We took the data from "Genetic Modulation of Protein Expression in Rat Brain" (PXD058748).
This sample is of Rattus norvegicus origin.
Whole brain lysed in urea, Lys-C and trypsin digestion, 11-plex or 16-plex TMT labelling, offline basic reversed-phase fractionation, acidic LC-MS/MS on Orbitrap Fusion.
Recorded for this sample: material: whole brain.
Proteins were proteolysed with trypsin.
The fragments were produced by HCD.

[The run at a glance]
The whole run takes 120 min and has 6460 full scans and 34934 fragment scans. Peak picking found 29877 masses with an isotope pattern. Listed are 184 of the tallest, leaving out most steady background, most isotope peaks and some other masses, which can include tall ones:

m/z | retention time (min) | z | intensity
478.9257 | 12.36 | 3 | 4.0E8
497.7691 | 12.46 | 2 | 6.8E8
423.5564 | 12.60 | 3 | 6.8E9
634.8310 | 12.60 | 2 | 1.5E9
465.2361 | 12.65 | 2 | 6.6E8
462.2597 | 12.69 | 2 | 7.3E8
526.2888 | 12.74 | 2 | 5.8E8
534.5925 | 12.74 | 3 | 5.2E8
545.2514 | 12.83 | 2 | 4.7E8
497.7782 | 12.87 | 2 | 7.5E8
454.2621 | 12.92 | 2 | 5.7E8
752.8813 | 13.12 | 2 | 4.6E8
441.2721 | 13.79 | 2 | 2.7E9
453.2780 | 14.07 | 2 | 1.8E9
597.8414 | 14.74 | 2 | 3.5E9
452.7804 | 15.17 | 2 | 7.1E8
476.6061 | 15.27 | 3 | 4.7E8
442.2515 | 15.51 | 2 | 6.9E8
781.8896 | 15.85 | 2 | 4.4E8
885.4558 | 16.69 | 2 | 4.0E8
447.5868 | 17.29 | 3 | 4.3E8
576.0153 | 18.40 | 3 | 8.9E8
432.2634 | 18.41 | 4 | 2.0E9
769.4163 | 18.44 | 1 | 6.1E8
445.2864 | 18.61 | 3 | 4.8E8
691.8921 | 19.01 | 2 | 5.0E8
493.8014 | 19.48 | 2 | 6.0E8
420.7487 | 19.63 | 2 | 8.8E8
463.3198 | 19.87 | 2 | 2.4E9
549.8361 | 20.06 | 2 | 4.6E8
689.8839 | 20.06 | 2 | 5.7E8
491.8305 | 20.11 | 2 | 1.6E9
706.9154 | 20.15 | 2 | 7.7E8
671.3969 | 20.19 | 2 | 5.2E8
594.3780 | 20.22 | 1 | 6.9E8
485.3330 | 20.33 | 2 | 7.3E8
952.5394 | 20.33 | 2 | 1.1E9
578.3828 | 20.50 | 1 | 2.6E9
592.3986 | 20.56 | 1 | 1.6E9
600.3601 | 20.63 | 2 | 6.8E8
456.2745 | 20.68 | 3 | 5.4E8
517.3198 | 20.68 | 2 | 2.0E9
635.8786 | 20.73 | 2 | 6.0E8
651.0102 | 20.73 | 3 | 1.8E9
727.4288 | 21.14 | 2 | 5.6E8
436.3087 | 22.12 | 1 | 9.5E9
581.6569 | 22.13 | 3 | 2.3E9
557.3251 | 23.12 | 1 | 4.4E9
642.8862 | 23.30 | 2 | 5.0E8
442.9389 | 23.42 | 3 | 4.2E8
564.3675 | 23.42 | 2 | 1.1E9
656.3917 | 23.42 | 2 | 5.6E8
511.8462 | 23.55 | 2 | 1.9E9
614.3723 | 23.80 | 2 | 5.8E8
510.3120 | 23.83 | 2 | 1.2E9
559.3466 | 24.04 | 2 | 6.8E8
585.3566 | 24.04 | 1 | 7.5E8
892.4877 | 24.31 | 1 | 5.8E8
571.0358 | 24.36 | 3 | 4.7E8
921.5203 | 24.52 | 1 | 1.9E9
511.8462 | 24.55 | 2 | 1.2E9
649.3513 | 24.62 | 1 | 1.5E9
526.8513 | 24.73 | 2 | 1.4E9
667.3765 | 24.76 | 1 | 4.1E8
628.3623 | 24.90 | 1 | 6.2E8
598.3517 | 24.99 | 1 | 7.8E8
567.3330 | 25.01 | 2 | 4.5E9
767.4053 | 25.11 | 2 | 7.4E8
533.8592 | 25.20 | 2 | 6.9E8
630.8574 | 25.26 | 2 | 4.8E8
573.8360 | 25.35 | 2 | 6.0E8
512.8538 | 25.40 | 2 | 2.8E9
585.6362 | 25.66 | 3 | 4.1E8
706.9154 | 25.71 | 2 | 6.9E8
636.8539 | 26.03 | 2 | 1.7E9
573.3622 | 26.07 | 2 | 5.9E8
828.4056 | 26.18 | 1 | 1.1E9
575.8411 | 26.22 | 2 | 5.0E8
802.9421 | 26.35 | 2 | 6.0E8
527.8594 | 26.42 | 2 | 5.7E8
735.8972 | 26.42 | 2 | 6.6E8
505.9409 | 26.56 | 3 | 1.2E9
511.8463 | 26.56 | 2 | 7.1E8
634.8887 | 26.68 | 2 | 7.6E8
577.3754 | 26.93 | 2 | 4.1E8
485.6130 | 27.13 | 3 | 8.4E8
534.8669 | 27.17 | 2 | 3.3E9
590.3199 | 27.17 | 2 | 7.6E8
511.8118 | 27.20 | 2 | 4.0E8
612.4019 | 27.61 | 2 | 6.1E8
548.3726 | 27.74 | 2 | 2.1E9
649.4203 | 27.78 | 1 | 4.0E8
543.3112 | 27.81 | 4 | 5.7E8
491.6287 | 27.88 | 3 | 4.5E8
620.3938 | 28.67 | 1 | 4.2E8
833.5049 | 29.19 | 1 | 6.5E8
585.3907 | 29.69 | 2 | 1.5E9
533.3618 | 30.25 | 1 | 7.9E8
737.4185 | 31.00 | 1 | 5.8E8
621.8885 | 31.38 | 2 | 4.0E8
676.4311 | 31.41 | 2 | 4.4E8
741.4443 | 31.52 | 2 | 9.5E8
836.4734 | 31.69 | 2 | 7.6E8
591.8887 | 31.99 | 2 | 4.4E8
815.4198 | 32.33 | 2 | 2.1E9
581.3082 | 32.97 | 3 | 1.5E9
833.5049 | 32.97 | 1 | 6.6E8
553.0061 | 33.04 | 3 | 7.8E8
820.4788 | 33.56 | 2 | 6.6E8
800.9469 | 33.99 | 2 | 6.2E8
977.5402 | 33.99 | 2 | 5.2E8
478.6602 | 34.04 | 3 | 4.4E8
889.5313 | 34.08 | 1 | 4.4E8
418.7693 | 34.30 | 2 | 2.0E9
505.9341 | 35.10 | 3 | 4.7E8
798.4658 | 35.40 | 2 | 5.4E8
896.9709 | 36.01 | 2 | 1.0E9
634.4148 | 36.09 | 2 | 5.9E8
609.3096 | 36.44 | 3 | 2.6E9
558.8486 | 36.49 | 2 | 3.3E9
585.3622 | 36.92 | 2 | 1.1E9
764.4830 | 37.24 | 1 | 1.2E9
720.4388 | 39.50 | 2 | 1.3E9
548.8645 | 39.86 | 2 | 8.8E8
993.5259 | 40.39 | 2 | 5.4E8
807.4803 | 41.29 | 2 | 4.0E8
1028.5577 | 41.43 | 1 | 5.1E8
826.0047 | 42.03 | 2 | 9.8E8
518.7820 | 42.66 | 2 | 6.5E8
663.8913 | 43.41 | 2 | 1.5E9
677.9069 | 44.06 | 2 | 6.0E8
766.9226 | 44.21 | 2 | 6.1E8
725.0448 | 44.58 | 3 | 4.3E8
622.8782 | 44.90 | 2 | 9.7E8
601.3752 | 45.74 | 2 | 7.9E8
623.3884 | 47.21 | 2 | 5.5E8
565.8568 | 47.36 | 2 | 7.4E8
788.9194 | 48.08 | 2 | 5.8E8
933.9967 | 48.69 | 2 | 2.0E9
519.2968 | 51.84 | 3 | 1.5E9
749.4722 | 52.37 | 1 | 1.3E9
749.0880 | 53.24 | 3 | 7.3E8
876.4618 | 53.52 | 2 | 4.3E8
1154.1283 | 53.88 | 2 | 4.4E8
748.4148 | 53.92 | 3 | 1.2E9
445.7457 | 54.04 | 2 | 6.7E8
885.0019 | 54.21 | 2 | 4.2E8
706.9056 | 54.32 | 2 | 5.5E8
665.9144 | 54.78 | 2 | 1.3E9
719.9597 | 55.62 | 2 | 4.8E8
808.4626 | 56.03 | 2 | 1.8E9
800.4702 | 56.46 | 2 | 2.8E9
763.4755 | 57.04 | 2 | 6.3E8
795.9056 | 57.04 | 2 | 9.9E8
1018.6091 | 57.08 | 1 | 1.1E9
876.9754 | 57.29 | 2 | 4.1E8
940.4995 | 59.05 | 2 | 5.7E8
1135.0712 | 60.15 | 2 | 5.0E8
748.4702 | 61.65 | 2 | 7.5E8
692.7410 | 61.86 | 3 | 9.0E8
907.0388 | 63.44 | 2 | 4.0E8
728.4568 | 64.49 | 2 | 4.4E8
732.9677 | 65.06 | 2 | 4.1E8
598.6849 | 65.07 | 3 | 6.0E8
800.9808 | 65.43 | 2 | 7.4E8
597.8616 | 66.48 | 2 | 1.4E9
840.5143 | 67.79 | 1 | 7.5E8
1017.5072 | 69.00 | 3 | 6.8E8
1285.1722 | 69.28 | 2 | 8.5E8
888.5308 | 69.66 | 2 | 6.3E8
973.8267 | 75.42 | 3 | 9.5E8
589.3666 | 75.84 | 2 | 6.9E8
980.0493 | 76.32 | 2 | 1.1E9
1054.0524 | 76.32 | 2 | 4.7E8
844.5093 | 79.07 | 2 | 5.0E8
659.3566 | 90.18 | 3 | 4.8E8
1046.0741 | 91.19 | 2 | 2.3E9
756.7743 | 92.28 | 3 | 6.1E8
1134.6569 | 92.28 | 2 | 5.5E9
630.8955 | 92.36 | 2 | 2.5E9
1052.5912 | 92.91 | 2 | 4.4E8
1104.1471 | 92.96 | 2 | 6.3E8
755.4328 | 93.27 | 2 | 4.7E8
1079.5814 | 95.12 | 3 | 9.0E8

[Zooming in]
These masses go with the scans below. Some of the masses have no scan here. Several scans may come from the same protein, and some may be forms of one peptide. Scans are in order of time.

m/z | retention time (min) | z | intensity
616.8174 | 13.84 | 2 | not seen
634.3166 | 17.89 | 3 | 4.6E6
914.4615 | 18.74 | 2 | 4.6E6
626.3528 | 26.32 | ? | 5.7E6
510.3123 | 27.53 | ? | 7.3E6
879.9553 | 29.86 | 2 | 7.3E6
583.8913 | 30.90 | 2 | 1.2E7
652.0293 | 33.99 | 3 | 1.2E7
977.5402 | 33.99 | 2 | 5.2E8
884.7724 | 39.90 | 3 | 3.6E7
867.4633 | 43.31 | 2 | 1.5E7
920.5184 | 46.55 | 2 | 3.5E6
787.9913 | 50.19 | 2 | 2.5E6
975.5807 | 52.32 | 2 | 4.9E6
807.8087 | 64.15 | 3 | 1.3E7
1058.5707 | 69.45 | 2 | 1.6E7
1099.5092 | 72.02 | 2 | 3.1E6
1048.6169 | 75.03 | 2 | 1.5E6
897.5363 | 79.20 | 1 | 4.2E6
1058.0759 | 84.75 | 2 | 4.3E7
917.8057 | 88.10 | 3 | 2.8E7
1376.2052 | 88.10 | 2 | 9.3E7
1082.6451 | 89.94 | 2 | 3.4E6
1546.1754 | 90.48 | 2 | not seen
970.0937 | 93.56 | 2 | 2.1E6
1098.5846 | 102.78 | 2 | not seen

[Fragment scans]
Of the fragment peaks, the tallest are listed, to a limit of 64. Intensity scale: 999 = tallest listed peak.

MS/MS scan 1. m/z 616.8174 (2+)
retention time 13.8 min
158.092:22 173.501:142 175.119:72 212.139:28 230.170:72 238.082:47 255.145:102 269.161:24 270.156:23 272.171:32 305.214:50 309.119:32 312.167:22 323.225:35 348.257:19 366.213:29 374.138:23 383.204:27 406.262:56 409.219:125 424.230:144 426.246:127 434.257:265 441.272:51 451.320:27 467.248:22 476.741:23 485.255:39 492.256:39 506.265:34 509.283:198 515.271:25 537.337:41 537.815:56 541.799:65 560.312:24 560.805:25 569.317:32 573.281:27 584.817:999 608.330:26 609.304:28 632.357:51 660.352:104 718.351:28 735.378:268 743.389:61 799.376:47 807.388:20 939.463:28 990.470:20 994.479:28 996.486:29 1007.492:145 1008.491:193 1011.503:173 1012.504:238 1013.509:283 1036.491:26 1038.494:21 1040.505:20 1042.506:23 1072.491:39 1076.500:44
What each peak is:
mz,ion
175.12,y1+
272.17,y2+
426.25,y4+
573.28,y5+
799.38,y7+
434.26,b1+
660.35,b3+
807.39,b4+
158.09,y1-NH3+
255.15,y2-NH3+
312.17,y3-NH3+
409.22,y4-NH3+
509.28,y5-CH4SO+
735.38,y7-CH4SO+
743.39,b4-CH4SO+
1040.51,b7-H2O+
406.26,a1+
632.36,a3+
584.82,precursor-CH4SO++
374.14,internal PEM[+15.9949]
305.21,intact tag
Best candidate: [+304.2071]-EPEM[+15.9949]PGPR
Chance of being right: 0.99
Source protein: Protein DEK (Dek, Q6AXS3)

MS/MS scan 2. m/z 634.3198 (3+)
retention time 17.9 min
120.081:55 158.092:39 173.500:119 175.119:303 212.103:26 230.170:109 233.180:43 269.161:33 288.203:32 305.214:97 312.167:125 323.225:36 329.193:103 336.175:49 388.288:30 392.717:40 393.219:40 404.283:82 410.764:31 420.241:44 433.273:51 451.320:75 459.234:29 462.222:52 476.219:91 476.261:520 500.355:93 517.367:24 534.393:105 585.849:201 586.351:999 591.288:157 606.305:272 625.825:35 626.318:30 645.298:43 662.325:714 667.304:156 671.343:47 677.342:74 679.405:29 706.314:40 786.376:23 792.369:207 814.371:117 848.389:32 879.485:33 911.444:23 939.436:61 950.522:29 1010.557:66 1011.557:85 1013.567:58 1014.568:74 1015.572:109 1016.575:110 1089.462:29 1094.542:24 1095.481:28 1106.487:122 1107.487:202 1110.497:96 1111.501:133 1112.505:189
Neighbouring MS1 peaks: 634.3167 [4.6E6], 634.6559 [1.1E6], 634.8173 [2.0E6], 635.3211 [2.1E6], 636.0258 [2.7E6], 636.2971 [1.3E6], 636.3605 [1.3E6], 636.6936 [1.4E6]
What each peak is:
mz,ion
451.32,y1+
679.41,y3+
879.49,y5+
950.52,y6+
667.30,b3+
814.37,b4+
476.22,b5++
786.38,a4+
120.08,immonium F
305.21,intact tag
Best candidate: [+304.2071]-SC[+57.0215]DFHAAENNK[+304.2071]
Chance of being right: 0.90
Source protein: Protein 4.2 (Epb42, A6HPL9)

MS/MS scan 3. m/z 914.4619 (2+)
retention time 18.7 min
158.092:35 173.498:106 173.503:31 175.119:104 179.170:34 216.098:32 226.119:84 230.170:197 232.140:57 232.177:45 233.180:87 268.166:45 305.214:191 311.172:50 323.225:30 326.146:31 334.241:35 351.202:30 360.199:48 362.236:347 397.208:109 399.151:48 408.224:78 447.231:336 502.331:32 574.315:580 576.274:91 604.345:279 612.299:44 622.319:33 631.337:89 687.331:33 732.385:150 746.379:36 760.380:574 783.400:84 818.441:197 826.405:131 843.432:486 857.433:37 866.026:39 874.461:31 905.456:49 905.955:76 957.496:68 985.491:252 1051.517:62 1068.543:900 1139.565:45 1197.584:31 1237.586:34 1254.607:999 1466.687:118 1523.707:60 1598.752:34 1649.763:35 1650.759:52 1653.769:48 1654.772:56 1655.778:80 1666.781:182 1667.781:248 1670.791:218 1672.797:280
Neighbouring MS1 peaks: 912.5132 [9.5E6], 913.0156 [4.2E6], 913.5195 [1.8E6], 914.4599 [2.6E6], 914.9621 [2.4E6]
What each peak is:
mz,ion
175.12,y1+
232.14,y2+
360.20,y3+
447.23,y4+
576.27,y5+
746.38,y7+
843.43,y8+
1068.54,y10+
1197.58,y11+
1254.61,y12+
1466.69,y14+
362.24,b1+
574.32,b3+
631.34,b4+
760.38,b5+
857.43,b6+
985.49,b7+
1139.57,b9+
158.09,y1-NH3+
826.41,y8-NH3+
1051.52,y10-NH3+
1237.59,y12-NH3+
334.24,a1+
732.39,a5+
957.50,a7+
905.46,precursor-H2O++
905.96,precursor-NH3++
216.10,internal SQ
226.12,internal PQ
268.17,internal PGL
397.21,internal PGLE
399.15,internal PDGE
612.30,internal PGLESQ
622.32,internal PQPGLE
305.21,intact tag
Best candidate: [+304.2071]-GPDGEPQPGLESQGR
Chance of being right: 0.99
Source protein: Voltage-dependent N-type calcium channel subunit alpha-1B (Cacna1b, Q02294)

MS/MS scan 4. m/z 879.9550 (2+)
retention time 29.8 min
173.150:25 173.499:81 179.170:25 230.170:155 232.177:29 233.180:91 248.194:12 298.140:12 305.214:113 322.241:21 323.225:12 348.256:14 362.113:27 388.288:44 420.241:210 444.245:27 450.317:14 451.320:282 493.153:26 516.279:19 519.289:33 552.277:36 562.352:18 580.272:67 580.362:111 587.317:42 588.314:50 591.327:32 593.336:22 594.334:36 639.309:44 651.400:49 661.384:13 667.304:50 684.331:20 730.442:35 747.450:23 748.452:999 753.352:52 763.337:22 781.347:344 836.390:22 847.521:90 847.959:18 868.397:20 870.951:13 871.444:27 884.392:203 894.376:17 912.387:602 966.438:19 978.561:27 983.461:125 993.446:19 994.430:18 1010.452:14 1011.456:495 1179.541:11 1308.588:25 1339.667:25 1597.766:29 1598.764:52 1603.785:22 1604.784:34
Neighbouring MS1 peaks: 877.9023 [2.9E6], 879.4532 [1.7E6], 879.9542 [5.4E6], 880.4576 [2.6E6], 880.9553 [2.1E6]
What each peak is:
mz,ion
451.32,y1+
580.36,y2+
651.40,y3+
748.45,y4+
847.52,y5+
978.56,y6+
1339.67,y9+
420.24,b1+
580.27,b2+
667.30,b3+
781.35,b4+
912.39,b5+
1011.46,b6+
1179.54,b8+
1308.59,b9+
562.35,y2-H2O+
730.44,y4-H2O+
763.34,b4-H2O+
894.38,b5-H2O+
993.45,b6-H2O+
994.43,b6-NH3+
552.28,a2+
639.31,a3+
753.35,a4+
884.39,a5+
983.46,a6+
870.95,precursor-H2O++
871.44,precursor-NH3++
298.14,internal PAE
362.11,internal C[+57.0215]SN
493.15,internal C[+57.0215]SNM
305.21,intact tag
Best candidate: [+304.2071]-DC[+57.0215]SNMVPAEK[+304.2071]
Chance of being right: 0.99
Source protein: Acyl-coenzyme A thioesterase 11 (Acot11, F1LX28)

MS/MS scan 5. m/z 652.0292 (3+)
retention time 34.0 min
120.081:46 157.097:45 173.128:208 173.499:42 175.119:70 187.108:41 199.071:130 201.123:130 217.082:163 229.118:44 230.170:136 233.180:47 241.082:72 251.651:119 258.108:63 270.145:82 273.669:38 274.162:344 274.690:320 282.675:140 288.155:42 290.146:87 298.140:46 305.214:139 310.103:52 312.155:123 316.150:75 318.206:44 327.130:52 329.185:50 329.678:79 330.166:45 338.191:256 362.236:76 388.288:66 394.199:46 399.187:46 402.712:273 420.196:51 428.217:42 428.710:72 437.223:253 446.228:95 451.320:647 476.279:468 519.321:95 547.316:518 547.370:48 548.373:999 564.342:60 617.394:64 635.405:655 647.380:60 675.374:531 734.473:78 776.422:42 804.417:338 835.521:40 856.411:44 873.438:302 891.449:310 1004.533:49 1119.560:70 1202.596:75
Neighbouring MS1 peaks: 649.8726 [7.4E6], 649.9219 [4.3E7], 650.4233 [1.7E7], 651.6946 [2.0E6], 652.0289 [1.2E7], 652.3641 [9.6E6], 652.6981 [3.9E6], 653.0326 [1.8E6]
What each peak is:
mz,ion
451.32,y1+
548.37,y2+
274.69,y2++
635.41,y3+
318.21,y3++
734.47,y4+
835.52,y5+
362.24,b1+
476.28,b2+
547.32,b3+
675.37,b4+
804.42,b5+
891.45,b6+
1004.53,b7+
1119.56,b8+
617.39,y3-H2O+
873.44,b6-H2O+
1202.60,b9-H2O+
519.32,a3+
647.38,a4+
776.42,a5+
173.13,internal SL-CO
187.11,internal VS
199.07,internal ES-H2O
201.12,internal SL
217.08,internal ES
229.12,internal LD
258.11,internal QE
270.15,internal TVS-H2O
288.16,internal TVS
298.14,internal SLD-H2O
312.16,internal ESL-H2O
316.15,internal SLD
330.17,internal ESL
305.21,intact tag
Best candidate: [+304.2071]-GNAQESLDTVSPK[+304.2071]
Chance of being right: 0.99
Source protein: Microtubule-associated protein 2 (Map2, P15146)

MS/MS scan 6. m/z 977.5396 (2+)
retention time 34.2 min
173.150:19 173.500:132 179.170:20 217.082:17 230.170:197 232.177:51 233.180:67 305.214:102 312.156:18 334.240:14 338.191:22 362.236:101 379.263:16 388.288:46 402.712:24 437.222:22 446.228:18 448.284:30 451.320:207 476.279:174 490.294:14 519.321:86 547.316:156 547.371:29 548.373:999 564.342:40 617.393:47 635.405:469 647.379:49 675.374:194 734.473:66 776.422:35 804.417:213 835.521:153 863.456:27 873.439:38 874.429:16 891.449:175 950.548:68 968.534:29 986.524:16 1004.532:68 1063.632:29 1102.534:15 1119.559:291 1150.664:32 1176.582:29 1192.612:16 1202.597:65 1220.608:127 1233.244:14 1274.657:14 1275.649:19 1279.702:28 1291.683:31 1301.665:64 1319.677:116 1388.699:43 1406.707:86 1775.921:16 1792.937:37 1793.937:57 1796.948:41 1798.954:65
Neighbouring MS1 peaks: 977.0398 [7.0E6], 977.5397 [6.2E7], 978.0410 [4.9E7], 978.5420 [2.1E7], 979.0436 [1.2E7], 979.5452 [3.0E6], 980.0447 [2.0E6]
The same neutral mass as scan 5, at another charge and at about the same time. Shared peaks include scan 5's b6+, b7+, b8+, y1+, y2+, y3+, y4+ and y5+.
What each peak is:
mz,ion
451.32,y1+
548.37,y2+
635.41,y3+
734.47,y4+
835.52,y5+
950.55,y6+
1063.63,y7+
1150.66,y8+
1279.70,y9+
362.24,b1+
476.28,b2+
547.32,b3+
675.37,b4+
804.42,b5+
891.45,b6+
1004.53,b7+
1119.56,b8+
1220.61,b9+
1319.68,b10+
1406.71,b11+
617.39,y3-H2O+
873.44,b6-H2O+
874.43,b6-NH3+
986.52,b7-H2O+
1102.53,b8-NH3+
1202.60,b9-H2O+
1301.67,b10-H2O+
1388.70,b11-H2O+
334.24,a1+
448.28,a2+
519.32,a3+
647.38,a4+
776.42,a5+
863.46,a6+
1192.61,a9+
1291.68,a10+
968.53,precursor-H2O++
217.08,internal ES
305.21,intact tag
Best candidate: [+304.2071]-GNAQESLDTVSPK[+304.2071]
Chance of being right: 0.99
Source protein: Microtubule-associated protein 2 (Map2, P15146)

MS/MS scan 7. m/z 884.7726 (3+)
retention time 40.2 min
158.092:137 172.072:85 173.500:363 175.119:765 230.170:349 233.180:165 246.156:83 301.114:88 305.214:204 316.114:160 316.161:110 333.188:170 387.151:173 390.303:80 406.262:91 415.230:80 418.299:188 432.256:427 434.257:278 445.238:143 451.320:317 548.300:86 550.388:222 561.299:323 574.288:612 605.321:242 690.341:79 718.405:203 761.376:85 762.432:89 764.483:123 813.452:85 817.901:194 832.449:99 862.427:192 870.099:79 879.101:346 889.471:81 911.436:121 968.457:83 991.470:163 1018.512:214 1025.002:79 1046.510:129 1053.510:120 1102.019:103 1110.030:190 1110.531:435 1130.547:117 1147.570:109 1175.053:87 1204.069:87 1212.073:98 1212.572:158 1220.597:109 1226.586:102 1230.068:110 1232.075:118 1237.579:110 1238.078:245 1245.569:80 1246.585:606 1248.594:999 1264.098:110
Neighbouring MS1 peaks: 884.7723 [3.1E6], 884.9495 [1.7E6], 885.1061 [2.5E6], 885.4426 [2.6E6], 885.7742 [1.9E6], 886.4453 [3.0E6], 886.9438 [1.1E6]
What each peak is:
mz,ion
175.12,y1+
246.16,y2+
333.19,y3+
432.26,y4+
561.30,y5+
690.34,y6+
761.38,y7+
862.43,y8+
991.47,y9+
1147.57,y10+
574.29,y10++
817.90,y15++
1110.03,y21++
434.26,b1+
548.30,b2+
605.32,b3+
718.41,b4+
832.45,b5+
889.47,b6+
1018.51,b7+
1046.51,b17++
158.09,y1-NH3+
316.16,y3-NH3+
415.23,y4-NH3+
1130.55,y10-NH3+
1245.57,y11-NH3+
1102.02,b18-H2O++
406.26,a1+
879.10,precursor-NH3+++
172.07,internal NG
301.11,internal NGE
305.21,intact tag
1110.53,y21++ iso1
Best candidate: [+304.2071]-ENGINGELTSADRETAEEVSAR
Chance of being right: 0.99
Source protein: Microtubule-associated protein 2 (Map2, P15146)

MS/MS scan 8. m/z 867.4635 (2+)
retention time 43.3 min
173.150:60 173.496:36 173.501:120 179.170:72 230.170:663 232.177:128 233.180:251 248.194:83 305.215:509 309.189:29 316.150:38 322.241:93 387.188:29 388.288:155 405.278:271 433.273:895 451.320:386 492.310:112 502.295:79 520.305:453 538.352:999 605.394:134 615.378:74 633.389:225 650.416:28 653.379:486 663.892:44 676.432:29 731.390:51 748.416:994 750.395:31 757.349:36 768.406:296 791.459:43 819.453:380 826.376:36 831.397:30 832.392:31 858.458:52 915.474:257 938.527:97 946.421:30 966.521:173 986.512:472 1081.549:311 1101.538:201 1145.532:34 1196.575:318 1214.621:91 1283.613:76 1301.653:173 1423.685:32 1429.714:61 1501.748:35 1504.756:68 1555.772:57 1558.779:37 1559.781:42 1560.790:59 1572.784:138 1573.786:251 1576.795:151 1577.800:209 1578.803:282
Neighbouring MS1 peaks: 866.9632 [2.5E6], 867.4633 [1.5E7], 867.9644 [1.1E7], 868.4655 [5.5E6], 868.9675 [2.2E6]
What each peak is:
mz,ion
451.32,y1+
538.35,y2+
653.38,y3+
768.41,y4+
915.47,y5+
986.51,y6+
1101.54,y7+
1214.62,y8+
1301.65,y9+
433.27,b1+
520.31,b2+
633.39,b3+
748.42,b4+
819.45,b5+
966.52,b6+
1081.55,b7+
1196.58,b8+
1283.61,b9+
750.40,y4-H2O+
502.30,b2-H2O+
615.38,b3-H2O+
731.39,b4-NH3+
405.28,a1+
492.31,a2+
605.39,a3+
791.46,a5+
938.53,a6+
858.46,precursor-H2O++
316.15,internal SLD
387.19,internal SLDA
305.22,intact tag
Best candidate: [+304.2071]-QSLDAFDDSK[+304.2071]
Chance of being right: 0.99
Source protein: Scaffold attachment factor B2 (Safb2, A0A8I6AJV7)

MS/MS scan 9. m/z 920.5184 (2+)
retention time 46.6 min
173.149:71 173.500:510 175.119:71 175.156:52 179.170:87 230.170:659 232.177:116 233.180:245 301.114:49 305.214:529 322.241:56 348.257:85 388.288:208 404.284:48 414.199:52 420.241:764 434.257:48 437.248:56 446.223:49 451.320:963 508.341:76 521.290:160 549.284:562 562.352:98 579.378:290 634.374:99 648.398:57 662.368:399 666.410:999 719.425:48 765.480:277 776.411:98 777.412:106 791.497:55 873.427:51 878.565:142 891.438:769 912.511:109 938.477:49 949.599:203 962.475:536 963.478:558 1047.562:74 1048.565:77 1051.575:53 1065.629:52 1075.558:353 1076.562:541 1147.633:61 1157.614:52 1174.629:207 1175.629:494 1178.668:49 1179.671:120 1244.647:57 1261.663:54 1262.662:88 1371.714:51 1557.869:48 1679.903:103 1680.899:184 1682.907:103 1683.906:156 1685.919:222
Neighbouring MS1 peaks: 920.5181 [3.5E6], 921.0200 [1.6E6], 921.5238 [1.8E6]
What each peak is:
mz,ion
451.32,y1+
579.38,y2+
666.41,y3+
765.48,y4+
878.57,y5+
949.60,y6+
1178.67,y8+
420.24,b1+
549.28,b2+
662.37,b3+
776.41,b4+
891.44,b5+
962.48,b6+
1075.56,b7+
1174.63,b8+
1261.66,b9+
562.35,y2-NH3+
648.40,y3-H2O+
873.43,b5-H2O+
1371.71,b10-H2O+
521.29,a2+
634.37,a3+
1047.56,a7+
301.11,internal NDA
414.20,internal INDA
305.21,intact tag
963.48,b6+ iso1
1048.57,a7+ iso1
Best candidate: [+304.2071]-DEINDALVSQK[+304.2071]
Chance of being right: 0.99
Source protein: Serine/threonine-protein kinase MARK1 (Mark1, O08678)

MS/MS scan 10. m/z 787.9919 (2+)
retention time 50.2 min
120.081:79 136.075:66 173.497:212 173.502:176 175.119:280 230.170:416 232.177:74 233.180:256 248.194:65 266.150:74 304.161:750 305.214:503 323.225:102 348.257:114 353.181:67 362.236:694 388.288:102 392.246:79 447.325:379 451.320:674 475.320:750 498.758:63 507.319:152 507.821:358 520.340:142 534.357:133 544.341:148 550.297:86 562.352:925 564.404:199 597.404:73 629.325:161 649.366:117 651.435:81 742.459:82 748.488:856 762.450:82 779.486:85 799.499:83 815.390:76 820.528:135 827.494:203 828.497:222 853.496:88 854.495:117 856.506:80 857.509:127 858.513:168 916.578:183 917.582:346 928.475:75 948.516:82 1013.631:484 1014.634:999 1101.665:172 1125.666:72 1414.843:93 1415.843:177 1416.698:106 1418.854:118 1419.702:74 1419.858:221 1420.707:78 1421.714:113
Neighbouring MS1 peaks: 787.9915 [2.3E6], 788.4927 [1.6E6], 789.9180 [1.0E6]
What each peak is:
mz,ion
451.32,y1+
564.40,y2+
651.44,y3+
748.49,y4+
916.58,y6+
1013.63,y7+
507.32,y7++
362.24,b1+
475.32,b2+
562.35,b3+
827.49,b6+
544.34,b3-H2O+
447.33,a2+
534.36,a3+
799.50,a6+
266.15,internal PPA
353.18,internal SPPA
305.21,intact tag
Best candidate: [+304.2071]-GISPPAPSLK[+304.2071]
Chance of being right: 0.99
Source protein: Sortilin-related receptor (Sorl1, P0DSP1)

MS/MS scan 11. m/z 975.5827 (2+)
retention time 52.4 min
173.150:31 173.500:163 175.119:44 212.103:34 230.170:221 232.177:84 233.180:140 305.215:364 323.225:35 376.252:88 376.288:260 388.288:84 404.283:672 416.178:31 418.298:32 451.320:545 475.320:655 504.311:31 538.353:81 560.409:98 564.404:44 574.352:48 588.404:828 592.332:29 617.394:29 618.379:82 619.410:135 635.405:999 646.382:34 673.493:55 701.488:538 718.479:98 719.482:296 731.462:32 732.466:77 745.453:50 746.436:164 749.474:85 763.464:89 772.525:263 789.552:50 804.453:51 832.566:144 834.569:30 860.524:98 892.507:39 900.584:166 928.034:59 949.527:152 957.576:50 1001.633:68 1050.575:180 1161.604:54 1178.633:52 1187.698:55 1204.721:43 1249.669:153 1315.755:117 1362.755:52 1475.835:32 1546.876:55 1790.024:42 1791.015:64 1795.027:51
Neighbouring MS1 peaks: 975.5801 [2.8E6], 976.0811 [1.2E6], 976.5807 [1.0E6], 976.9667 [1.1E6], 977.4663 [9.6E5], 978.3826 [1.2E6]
What each peak is:
mz,ion
451.32,y1+
538.35,y2+
635.41,y3+
763.46,y4+
892.51,y5+
949.53,y6+
1050.58,y7+
1178.63,y8+
1249.67,y9+
1362.76,y10+
1475.84,y11+
1546.88,y12+
404.28,b1+
475.32,b2+
588.40,b3+
701.49,b4+
772.53,b5+
900.58,b6+
1001.63,b7+
1187.70,b9+
1315.76,b10+
617.39,y3-H2O+
618.38,y3-NH3+
745.45,y4-H2O+
746.44,y4-NH3+
1161.60,y8-NH3+
376.29,a1+
560.41,a3+
673.49,a4+
416.18,internal QTGE
305.22,intact tag
Best candidate: [+304.2071]-VALIAQTGEQPSK[+304.2071]
Chance of being right: 0.99
Source protein: Protein 4.2 (Epb42, A6HPL9)

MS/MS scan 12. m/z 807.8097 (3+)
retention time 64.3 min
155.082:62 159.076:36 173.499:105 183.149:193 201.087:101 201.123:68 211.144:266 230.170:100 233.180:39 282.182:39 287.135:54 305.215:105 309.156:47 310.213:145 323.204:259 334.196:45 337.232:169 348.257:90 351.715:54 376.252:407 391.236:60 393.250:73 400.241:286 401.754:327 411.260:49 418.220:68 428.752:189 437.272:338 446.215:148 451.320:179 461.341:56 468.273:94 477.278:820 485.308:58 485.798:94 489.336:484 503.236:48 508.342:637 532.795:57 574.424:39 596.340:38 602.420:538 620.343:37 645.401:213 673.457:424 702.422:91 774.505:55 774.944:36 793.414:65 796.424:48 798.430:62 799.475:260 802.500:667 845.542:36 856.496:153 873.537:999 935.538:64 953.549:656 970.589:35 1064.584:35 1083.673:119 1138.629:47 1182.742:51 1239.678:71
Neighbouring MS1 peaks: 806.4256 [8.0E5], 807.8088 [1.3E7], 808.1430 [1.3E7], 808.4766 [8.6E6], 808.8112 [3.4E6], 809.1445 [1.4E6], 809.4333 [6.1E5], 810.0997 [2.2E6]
What each peak is:
mz,ion
451.32,y1+
508.34,y2+
645.40,y3+
323.20,y3++
702.42,y4+
351.72,y4++
799.48,y5+
400.24,y5++
856.50,y6+
428.75,y6++
953.55,y7+
477.28,y7++
1138.63,y9+
1239.68,y10+
620.34,y10++
774.94,y13++
376.25,b1+
489.34,b2+
602.42,b3+
673.46,b4+
802.50,b5+
873.54,b6+
970.59,b7+
1083.67,b8+
1182.74,b9+
1064.58,y8-NH3+
532.80,y8-NH3++
348.26,a1+
461.34,a2+
574.42,a3+
774.51,a5+
845.54,a6+
155.08,internal PG
159.08,internal TG
183.15,internal PL-CO
201.09,internal AE
201.12,internal VT
211.14,internal PL
282.18,internal APL
287.14,internal TGQ
309.16,internal PGPG
310.21,internal PLV
411.26,internal PLVT
446.22,internal PGPGH
503.24,internal PGPGHG
596.34,internal PLVTGQ
305.22,intact tag
Best candidate: [+304.2071]-AILAEAPLVTGQPGPGHGK[+304.2071]
Chance of being right: 0.99
Source protein: Phosphatidylinositol 4-phosphate 5-kinase type-1 gamma (Pip5k1c, Q5I6B8)

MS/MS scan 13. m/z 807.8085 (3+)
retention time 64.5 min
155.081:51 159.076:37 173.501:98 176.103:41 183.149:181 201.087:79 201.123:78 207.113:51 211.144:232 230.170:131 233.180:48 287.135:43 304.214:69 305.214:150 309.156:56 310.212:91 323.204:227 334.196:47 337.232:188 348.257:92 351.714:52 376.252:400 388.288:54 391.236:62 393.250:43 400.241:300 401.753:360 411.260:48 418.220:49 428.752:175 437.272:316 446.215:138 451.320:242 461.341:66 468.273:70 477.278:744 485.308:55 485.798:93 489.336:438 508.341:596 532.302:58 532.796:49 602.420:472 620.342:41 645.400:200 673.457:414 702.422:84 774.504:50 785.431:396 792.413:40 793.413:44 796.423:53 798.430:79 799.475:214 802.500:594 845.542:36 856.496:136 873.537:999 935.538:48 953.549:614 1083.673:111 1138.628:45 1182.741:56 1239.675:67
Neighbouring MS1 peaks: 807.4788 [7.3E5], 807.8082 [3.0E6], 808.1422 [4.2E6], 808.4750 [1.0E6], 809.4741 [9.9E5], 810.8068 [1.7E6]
The same precursor as scan 12 and at about the same time. The peaks in common include scan 12's y5++, y6+, y6++, y7+, y7++, y9+, y10+ and y10++.
What each peak is:
mz,ion
451.32,y1+
508.34,y2+
645.40,y3+
323.20,y3++
702.42,y4+
351.71,y4++
799.48,y5+
400.24,y5++
856.50,y6+
428.75,y6++
953.55,y7+
477.28,y7++
1138.63,y9+
1239.68,y10+
620.34,y10++
376.25,b1+
489.34,b2+
602.42,b3+
673.46,b4+
802.50,b5+
873.54,b6+
1083.67,b8+
1182.74,b9+
532.80,y8-NH3++
348.26,a1+
461.34,a2+
774.50,a5+
845.54,a6+
155.08,internal PG
159.08,internal TG
183.15,internal PL-CO
201.09,internal AE
201.12,internal VT
211.14,internal PL
287.14,internal TGQ
309.16,internal PGPG
310.21,internal PLV
411.26,internal PLVT
446.22,internal PGPGH
305.21,intact tag
Best candidate: [+304.2071]-AILAEAPLVTGQPGPGHGK[+304.2071]
Chance of being right: 0.99
Source protein: Phosphatidylinositol 4-phosphate 5-kinase type-1 gamma (Pip5k1c, Q5I6B8)

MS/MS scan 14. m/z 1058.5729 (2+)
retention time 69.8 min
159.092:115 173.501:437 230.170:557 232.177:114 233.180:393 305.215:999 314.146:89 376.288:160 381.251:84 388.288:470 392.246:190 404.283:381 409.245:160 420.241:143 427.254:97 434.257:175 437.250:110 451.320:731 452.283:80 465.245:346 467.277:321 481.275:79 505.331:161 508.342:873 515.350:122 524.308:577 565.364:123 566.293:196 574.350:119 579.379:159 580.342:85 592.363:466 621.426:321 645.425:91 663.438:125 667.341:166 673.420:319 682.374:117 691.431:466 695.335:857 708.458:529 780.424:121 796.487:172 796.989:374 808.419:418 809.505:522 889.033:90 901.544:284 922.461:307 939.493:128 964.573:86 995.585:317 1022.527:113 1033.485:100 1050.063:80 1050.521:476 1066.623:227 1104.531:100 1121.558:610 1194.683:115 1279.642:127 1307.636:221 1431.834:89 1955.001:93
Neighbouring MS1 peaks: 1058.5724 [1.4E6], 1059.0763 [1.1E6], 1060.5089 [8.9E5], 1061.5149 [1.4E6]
What each peak is:
mz,ion
451.32,y1+
508.34,y2+
621.43,y3+
708.46,y4+
809.51,y5+
995.59,y6+
1066.62,y7+
1194.68,y8+
465.25,b1+
566.29,b2+
695.34,b3+
808.42,b4+
922.46,b5+
1050.52,b6+
1121.56,b7+
1307.64,b8+
691.43,y4-NH3+
1033.49,b6-NH3+
1104.53,b7-NH3+
437.25,a1+
667.34,a3+
780.42,a4+
1022.53,a6+
1279.64,a8+
1050.06,precursor-NH3++
314.15,internal NQA
159.09,immonium W
305.22,intact tag
Best candidate: [+304.2071]-C[+57.0215]TELNQAWTSLGK[+304.2071]
Chance of being right: 0.99
Source protein: Spectrin alpha chain, non-erythrocytic 1 (Sptan1, P16086)

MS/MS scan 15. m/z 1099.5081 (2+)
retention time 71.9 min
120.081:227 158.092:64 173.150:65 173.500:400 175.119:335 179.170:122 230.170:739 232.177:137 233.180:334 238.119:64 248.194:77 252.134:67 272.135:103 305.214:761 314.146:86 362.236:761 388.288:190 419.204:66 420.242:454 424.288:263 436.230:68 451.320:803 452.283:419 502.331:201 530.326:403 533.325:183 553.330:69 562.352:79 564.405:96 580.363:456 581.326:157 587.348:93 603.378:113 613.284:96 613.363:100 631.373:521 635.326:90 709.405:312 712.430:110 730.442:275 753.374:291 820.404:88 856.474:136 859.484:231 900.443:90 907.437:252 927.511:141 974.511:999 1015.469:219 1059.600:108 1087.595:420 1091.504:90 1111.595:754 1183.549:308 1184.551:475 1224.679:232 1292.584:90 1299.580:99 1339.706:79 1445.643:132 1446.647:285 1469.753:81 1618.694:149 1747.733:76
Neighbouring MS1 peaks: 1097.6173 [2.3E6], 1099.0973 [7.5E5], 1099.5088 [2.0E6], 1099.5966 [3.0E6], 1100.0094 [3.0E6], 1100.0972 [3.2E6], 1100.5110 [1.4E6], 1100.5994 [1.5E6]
What each peak is:
mz,ion
175.12,y1+
436.23,y3+
635.33,y5+
820.40,y7+
907.44,y8+
1183.55,y10+
1445.64,y12+
452.28,b1+
581.33,b2+
753.37,b4+
900.44,b5+
1015.47,b6+
158.09,y1-NH3+
272.14,y2-NH3+
419.20,y3-NH3+
424.29,a1+
553.33,a2+
314.15,internal NAQ
120.08,immonium F
305.21,intact tag
Best candidate: [+304.2071]-FEGDFDFESANAQFNR
Chance of being right: 0.99
Source protein: LSM family member 14B (Lsm14b, A0A0G2JZY0)
Probably co-isolated: [+304.2071]-GPATVEDLPSAFEEK[+304.2071], charge 2, m/z 1099.59; its peaks: y1+ 451.32, b3+ 530.33, y2+ 580.36, b4+ 631.37, y3+ 709.41, b5+ 730.44, y4+ 856.47, b6+ 859.48, y5+ 927.51, b7+ 974.51, b8+ 1087.60, y7+ 1111.60, y8+ 1224.68, y9+ 1339.71

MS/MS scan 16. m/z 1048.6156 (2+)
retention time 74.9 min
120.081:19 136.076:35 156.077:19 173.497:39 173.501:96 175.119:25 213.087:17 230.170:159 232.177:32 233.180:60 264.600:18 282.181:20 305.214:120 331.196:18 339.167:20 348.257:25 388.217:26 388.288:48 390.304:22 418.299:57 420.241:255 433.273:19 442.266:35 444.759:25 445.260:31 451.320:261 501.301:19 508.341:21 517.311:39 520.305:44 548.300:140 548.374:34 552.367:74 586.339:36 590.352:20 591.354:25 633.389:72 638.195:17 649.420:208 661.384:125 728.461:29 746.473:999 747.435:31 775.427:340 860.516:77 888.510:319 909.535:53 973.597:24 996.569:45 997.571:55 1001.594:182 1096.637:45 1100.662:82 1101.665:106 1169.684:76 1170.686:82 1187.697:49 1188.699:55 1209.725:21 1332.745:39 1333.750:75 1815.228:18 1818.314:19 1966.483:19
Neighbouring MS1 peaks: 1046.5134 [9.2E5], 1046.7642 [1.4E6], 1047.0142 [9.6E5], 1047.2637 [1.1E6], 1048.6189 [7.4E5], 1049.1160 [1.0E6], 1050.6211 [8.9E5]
What each peak is:
mz,ion
451.32,y1+
552.37,y2+
649.42,y3+
746.47,y4+
909.54,y5+
996.57,y6+
420.24,b1+
548.30,b2+
661.38,b3+
775.43,b4+
888.51,b5+
1001.59,b6+
1100.66,b7+
1187.70,b8+
728.46,y4-H2O+
1169.68,b8-H2O+
1332.75,b9-H2O+
520.31,a2+
633.39,a3+
747.44,a4+
860.52,a5+
973.60,a6+
136.08,immonium Y
305.21,intact tag
997.57,y6+ iso1
1101.67,b7+ iso1
1170.69,b8-H2O+ iso1
1188.70,b8+ iso1
Best candidate: [+304.2071]-DQLNIIVSYPPTK[+304.2071]
Chance of being right: 0.99
Source protein: Phosphatidylinositol 3-kinase catalytic subunit type 3 (Pik3c3, O88763)

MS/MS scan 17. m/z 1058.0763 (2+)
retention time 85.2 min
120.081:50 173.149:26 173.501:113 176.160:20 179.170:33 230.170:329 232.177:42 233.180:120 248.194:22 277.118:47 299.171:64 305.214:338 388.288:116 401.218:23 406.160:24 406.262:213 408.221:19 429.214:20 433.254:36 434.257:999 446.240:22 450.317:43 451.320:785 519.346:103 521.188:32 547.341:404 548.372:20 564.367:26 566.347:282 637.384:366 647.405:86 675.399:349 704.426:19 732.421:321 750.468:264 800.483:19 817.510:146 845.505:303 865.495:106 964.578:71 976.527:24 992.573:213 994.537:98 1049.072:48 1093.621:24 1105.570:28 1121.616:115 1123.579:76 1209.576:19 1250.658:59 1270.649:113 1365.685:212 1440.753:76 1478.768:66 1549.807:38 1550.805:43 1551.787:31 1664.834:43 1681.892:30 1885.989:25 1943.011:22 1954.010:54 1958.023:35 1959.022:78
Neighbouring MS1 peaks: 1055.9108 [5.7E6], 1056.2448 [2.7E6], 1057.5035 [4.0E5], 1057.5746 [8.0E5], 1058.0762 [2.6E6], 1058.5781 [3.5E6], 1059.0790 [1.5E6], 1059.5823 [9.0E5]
What each peak is:
mz,ion
451.32,y1+
566.35,y2+
637.38,y3+
750.47,y4+
865.50,y5+
994.54,y6+
1123.58,y7+
1270.65,y8+
1440.75,y10+
1681.89,y12+
434.26,b1+
547.34,b2+
675.40,b3+
732.42,b4+
845.51,b5+
992.57,b6+
1121.62,b7+
1250.66,b8+
1365.69,b9+
1478.77,b10+
1549.81,b11+
1664.83,b12+
976.53,y6-H2O+
1105.57,y7-H2O+
1550.81,y11-H2O+
1551.79,y11-NH3+
406.26,a1+
519.35,a2+
647.41,a3+
704.43,a4+
817.51,a5+
964.58,a6+
1093.62,a7+
1049.07,precursor-H2O++
277.12,internal FE
299.17,internal IQG
406.16,internal FEE
446.24,internal QGLF
521.19,internal FEED
120.08,immonium F
305.21,intact tag
Best candidate: [+304.2071]-EIQGLFEEDIADK[+304.2071]
Chance of being right: 0.99
Source protein: Microtubule-associated protein 2 (Map2, P15146)

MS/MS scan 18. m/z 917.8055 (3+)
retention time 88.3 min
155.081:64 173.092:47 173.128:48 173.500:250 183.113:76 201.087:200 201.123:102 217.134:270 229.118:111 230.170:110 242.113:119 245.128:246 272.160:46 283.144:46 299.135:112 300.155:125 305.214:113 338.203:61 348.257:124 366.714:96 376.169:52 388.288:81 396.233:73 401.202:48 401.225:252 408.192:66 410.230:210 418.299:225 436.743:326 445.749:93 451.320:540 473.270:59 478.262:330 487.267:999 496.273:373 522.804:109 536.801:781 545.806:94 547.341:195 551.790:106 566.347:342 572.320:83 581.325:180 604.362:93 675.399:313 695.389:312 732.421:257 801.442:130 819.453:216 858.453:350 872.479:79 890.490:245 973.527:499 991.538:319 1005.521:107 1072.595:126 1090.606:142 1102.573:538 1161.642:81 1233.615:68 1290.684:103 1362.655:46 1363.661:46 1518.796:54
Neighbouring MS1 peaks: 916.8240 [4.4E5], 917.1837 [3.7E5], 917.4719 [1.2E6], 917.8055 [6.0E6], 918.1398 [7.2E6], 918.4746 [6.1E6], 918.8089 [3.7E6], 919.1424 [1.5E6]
What each peak is:
mz,ion
451.32,y1+
566.35,y2+
695.39,y3+
858.45,y4+
1005.52,y5+
1102.57,y6+
551.79,y6++
1233.62,y7+
1362.66,y8+
418.30,b1+
547.34,b2+
604.36,b3+
675.40,b4+
732.42,b5+
819.45,b6+
890.49,b7+
991.54,b8+
1090.61,b9+
1161.64,b10+
1290.68,b11+
1518.80,b13+
801.44,b6-H2O+
872.48,b7-H2O+
973.53,b8-H2O+
1072.60,b9-H2O+
155.08,internal AT-H2O
173.09,internal AT
173.13,internal TV-CO
183.11,internal TV-H2O
201.09,internal AE
201.12,internal TV
217.13,internal PF-CO
229.12,internal EV
245.13,internal PF
272.16,internal ATV
300.16,internal VAE
376.17,internal MPF
401.20,internal TVAE
408.19,internal PFY
305.21,intact tag
1363.66,y8+ iso1
Best candidate: [+304.2071]-LEGAGSATVAEVEMPFYEDK[+304.2071]
Chance of being right: 0.99
Source protein: Microtubule-associated protein 2 (Map2, P15146)

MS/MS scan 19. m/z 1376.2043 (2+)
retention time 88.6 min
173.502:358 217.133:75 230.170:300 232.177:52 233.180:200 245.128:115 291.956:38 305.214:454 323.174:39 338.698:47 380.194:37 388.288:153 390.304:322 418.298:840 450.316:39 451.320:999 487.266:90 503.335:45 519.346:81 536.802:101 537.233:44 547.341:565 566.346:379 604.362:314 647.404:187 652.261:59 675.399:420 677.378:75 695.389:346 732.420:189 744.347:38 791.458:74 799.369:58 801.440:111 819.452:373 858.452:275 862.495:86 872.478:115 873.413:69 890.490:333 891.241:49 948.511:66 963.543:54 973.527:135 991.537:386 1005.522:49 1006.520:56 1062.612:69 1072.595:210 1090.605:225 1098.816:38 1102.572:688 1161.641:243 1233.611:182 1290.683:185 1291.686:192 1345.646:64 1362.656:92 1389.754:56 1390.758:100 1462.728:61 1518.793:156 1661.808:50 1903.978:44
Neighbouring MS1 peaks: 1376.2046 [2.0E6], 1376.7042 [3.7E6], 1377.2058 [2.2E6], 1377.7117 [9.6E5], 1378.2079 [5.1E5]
The same neutral mass as scan 18, in a different charge state and at about the same time. Shared peaks include that scan's y1+, y2+, y3+, y4+, y5+, y6+, y7+ and y8+.
What each peak is:
mz,ion
451.32,y1+
566.35,y2+
695.39,y3+
858.45,y4+
1005.52,y5+
1102.57,y6+
1233.61,y7+
1362.66,y8+
1661.81,y11+
418.30,b1+
547.34,b2+
604.36,b3+
675.40,b4+
732.42,b5+
819.45,b6+
890.49,b7+
991.54,b8+
1090.61,b9+
1161.64,b10+
1290.68,b11+
1389.75,b12+
1518.79,b13+
677.38,y3-H2O+
801.44,b6-H2O+
872.48,b7-H2O+
973.53,b8-H2O+
1072.60,b9-H2O+
390.30,a1+
519.35,a2+
647.40,a4+
791.46,a6+
862.50,a7+
963.54,a8+
1062.61,a9+
217.13,internal PF-CO
245.13,internal PF
537.23,internal PFYE
652.26,internal PFYED
305.21,intact tag
1006.52,y5+ iso1
1291.69,b11+ iso1
Best candidate: [+304.2071]-LEGAGSATVAEVEMPFYEDK[+304.2071]
Chance of being right: 0.99
Source protein: Microtubule-associated protein 2 (Map2, P15146)

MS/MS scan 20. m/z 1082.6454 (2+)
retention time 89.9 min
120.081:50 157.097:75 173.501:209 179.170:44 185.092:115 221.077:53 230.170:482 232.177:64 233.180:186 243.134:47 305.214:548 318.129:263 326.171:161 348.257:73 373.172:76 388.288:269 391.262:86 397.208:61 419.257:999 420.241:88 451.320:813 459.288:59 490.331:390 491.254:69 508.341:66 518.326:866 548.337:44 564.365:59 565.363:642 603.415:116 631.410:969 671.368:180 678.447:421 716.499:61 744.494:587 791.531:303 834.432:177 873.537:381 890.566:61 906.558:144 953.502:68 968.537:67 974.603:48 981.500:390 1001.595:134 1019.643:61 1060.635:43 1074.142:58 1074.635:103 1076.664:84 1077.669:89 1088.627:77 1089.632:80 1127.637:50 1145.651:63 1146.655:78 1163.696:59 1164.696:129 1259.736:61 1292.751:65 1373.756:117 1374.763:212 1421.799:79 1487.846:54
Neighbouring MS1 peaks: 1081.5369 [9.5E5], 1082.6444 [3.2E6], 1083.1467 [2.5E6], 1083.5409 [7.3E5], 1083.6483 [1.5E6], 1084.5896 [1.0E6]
What each peak is:
mz,ion
451.32,y1+
565.36,y2+
678.45,y3+
791.53,y4+
906.56,y5+
1019.64,y6+
1076.66,y7+
1163.70,y8+
419.26,b1+
518.33,b2+
631.41,b3+
744.49,b4+
873.54,b5+
1001.60,b6+
1088.63,b7+
1145.65,b8+
1373.76,b10+
548.34,y2-NH3+
1127.64,b8-H2O+
391.26,a1+
490.33,a2+
603.42,a3+
716.50,a4+
1060.64,a7+
243.13,internal LE
373.17,internal SGID
305.21,intact tag
1077.67,y7+ iso1
1089.63,b7+ iso1
1146.66,b8+ iso1
Best candidate: [+304.2071]-NVLLEQSGIDILNK[+304.2071]
Chance of being right: 0.99
Source protein: Capping protein regulator and myosin 1 linker 1 (Carmil1, A0A8I6A2B1)

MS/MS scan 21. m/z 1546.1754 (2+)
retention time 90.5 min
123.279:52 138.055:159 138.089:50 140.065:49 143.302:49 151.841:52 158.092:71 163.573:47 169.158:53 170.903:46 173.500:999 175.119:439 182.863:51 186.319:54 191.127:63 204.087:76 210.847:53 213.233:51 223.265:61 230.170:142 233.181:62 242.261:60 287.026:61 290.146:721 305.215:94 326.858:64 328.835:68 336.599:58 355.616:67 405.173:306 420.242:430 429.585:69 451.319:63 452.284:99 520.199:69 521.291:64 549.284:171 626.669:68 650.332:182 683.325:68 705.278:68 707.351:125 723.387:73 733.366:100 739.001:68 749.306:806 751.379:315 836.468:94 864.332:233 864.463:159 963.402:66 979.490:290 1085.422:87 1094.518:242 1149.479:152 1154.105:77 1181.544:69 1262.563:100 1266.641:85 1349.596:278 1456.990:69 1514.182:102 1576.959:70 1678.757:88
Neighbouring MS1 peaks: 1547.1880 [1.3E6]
What each peak is:
mz,ion
175.12,y1+
290.15,y2+
405.17,y3+
520.20,y4+
749.31,y6+
864.33,y7+
963.40,y8+
1149.48,y9+
1262.56,y10+
1349.60,y11+
420.24,b1+
549.28,b2+
650.33,b3+
751.38,b4+
864.46,b5+
979.49,b6+
1094.52,b7+
1181.54,b8+
158.09,y1-NH3+
733.37,b4-H2O+
1678.76,b13-CH4SO+
521.29,a2+
723.39,a4+
836.47,a5+
1514.18,precursor-CH4SO++
305.22,intact tag
Best candidate: [+304.2071]-DETTIDDSIM[+15.9949]DADSLWVDTQDDDR
Chance of being right: 0.99
Source protein: Microtubule-associated protein 2 (Map2, P15146)

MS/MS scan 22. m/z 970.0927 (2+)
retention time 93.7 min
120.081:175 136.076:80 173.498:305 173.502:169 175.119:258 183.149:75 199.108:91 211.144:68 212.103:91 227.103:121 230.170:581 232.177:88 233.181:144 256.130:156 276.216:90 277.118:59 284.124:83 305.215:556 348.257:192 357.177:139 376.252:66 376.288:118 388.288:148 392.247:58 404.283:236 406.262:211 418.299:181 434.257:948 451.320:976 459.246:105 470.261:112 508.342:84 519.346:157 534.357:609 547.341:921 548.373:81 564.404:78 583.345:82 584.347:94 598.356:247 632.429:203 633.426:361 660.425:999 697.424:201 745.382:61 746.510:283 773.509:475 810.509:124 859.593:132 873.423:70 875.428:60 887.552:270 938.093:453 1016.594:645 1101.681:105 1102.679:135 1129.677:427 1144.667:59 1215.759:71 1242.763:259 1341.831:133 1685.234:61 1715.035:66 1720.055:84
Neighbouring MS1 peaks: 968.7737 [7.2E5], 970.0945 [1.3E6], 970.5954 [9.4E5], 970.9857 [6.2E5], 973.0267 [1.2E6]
What each peak is:
mz,ion
451.32,y1+
598.36,y2+
697.42,y3+
810.51,y4+
434.26,b1+
547.34,b2+
660.43,b3+
773.51,b4+
887.55,b5+
1016.59,b6+
1129.68,b7+
1242.76,b8+
1341.83,b9+
534.36,y2-CH4SO+
633.43,y3-CH4SO+
746.51,y4-CH4SO+
859.59,y5-CH4SO+
1102.68,y7-CH4SO+
1215.76,y8-CH4SO+
406.26,a1+
519.35,a2+
632.43,a3+
1101.68,a7+
938.09,precursor-CH4SO++
357.18,internal INE
470.26,internal IINE
305.22,intact tag
Best candidate: [+304.2071]-ELIINEILVM[+15.9949]K[+304.2071]
Chance of being right: 0.99
Source protein: Serine/threonine-protein kinase PAK 2 (Pak2, Q64303)

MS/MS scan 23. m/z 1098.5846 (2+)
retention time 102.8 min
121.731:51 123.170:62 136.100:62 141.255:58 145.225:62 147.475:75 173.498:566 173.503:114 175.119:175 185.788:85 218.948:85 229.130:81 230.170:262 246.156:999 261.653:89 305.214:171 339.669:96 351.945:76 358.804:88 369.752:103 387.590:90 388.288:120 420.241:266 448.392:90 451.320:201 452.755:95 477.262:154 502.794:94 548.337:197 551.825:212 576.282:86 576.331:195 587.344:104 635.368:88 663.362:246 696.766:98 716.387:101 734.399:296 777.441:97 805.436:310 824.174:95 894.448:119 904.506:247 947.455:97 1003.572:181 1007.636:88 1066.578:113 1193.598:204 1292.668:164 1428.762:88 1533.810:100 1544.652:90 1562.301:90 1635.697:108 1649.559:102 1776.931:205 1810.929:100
What each peak is:
mz,ion
175.12,y1+
246.16,y2+
894.45,y8+
1193.60,y11+
1292.67,y12+
1533.81,y15+
1776.93,y18+
420.24,b1+
477.26,b2+
576.33,b3+
663.36,b4+
734.40,b5+
805.44,b6+
904.51,b7+
1003.57,b8+
229.13,y2-NH3+
716.39,b5-H2O+
548.34,a3+
635.37,a4+
777.44,a6+
305.21,intact tag
Best candidate: [+304.2071]-DGVSAAVVVAEMAAFLDAR
Chance of being right: 0.99
Source protein: RCG40012, isoform CRA_a (Pgm2l1, A6I6M0)

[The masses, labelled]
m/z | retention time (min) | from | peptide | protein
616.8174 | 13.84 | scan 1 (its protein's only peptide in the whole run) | [+304.2071]-EPEM[+15.9949]PGPR | Dek (rests on one peptide)
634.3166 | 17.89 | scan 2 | [+304.2071]-SC[+57.0215]DFHAAENNK[+304.2071] | Epb42
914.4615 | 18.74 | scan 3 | [+304.2071]-GPDGEPQPGLESQGR | Cacna1b
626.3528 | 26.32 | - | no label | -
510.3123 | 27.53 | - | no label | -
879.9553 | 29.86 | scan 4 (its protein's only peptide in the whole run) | [+304.2071]-DC[+57.0215]SNMVPAEK[+304.2071] | Acot11 (rests on one peptide)
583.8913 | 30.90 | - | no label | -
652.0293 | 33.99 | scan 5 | [+304.2071]-GNAQESLDTVSPK[+304.2071] | Map2
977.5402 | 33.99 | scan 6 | [+304.2071]-GNAQESLDTVSPK[+304.2071] | Map2
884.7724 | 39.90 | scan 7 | [+304.2071]-ENGINGELTSADRETAEEVSAR | Map2
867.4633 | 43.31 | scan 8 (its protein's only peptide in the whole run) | [+304.2071]-QSLDAFDDSK[+304.2071] | Safb2 (rests on one peptide)
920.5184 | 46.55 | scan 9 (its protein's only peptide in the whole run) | [+304.2071]-DEINDALVSQK[+304.2071] | Mark1 (rests on one peptide)
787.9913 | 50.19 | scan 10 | [+304.2071]-GISPPAPSLK[+304.2071] | Sorl1
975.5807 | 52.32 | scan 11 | [+304.2071]-VALIAQTGEQPSK[+304.2071] | Epb42
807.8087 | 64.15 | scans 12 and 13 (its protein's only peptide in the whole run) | [+304.2071]-AILAEAPLVTGQPGPGHGK[+304.2071] | Pip5k1c (rests on one peptide)
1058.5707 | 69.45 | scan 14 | [+304.2071]-C[+57.0215]TELNQAWTSLGK[+304.2071] | Sptan1
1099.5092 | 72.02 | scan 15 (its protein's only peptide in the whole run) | [+304.2071]-FEGDFDFESANAQFNR | Lsm14b (rests on one peptide)
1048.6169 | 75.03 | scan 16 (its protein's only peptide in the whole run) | [+304.2071]-DQLNIIVSYPPTK[+304.2071] | Pik3c3 (rests on one peptide)
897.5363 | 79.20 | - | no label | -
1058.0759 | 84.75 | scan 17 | [+304.2071]-EIQGLFEEDIADK[+304.2071] | Map2
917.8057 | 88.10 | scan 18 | [+304.2071]-LEGAGSATVAEVEMPFYEDK[+304.2071] | Map2
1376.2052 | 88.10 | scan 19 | [+304.2071]-LEGAGSATVAEVEMPFYEDK[+304.2071] | Map2
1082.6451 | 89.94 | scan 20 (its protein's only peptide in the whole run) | [+304.2071]-NVLLEQSGIDILNK[+304.2071] | Carmil1 (rests on one peptide)
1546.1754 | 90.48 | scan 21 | [+304.2071]-DETTIDDSIM[+15.9949]DADSLWVDTQDDDR | Map2
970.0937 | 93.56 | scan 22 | [+304.2071]-ELIINEILVM[+15.9949]K[+304.2071] | Pak2
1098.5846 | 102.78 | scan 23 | [+304.2071]-DGVSAAVVVAEMAAFLDAR | Pgm2l1

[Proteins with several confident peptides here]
- Scans 2 and 11: 2 peptides of Protein 4.2 (Epb42, A6HPL9). These scans cover residues 9-19 and 59-71 of its 689 residues.
- Scans 5, 6, 7, 17, 18, 19 and 21: 5 peptides of Microtubule-associated protein 2 (Map2, P15146). These scans cover residues 72-93, 532-544, 547-566, 600-612 and 1380-1403 of its 1861 residues.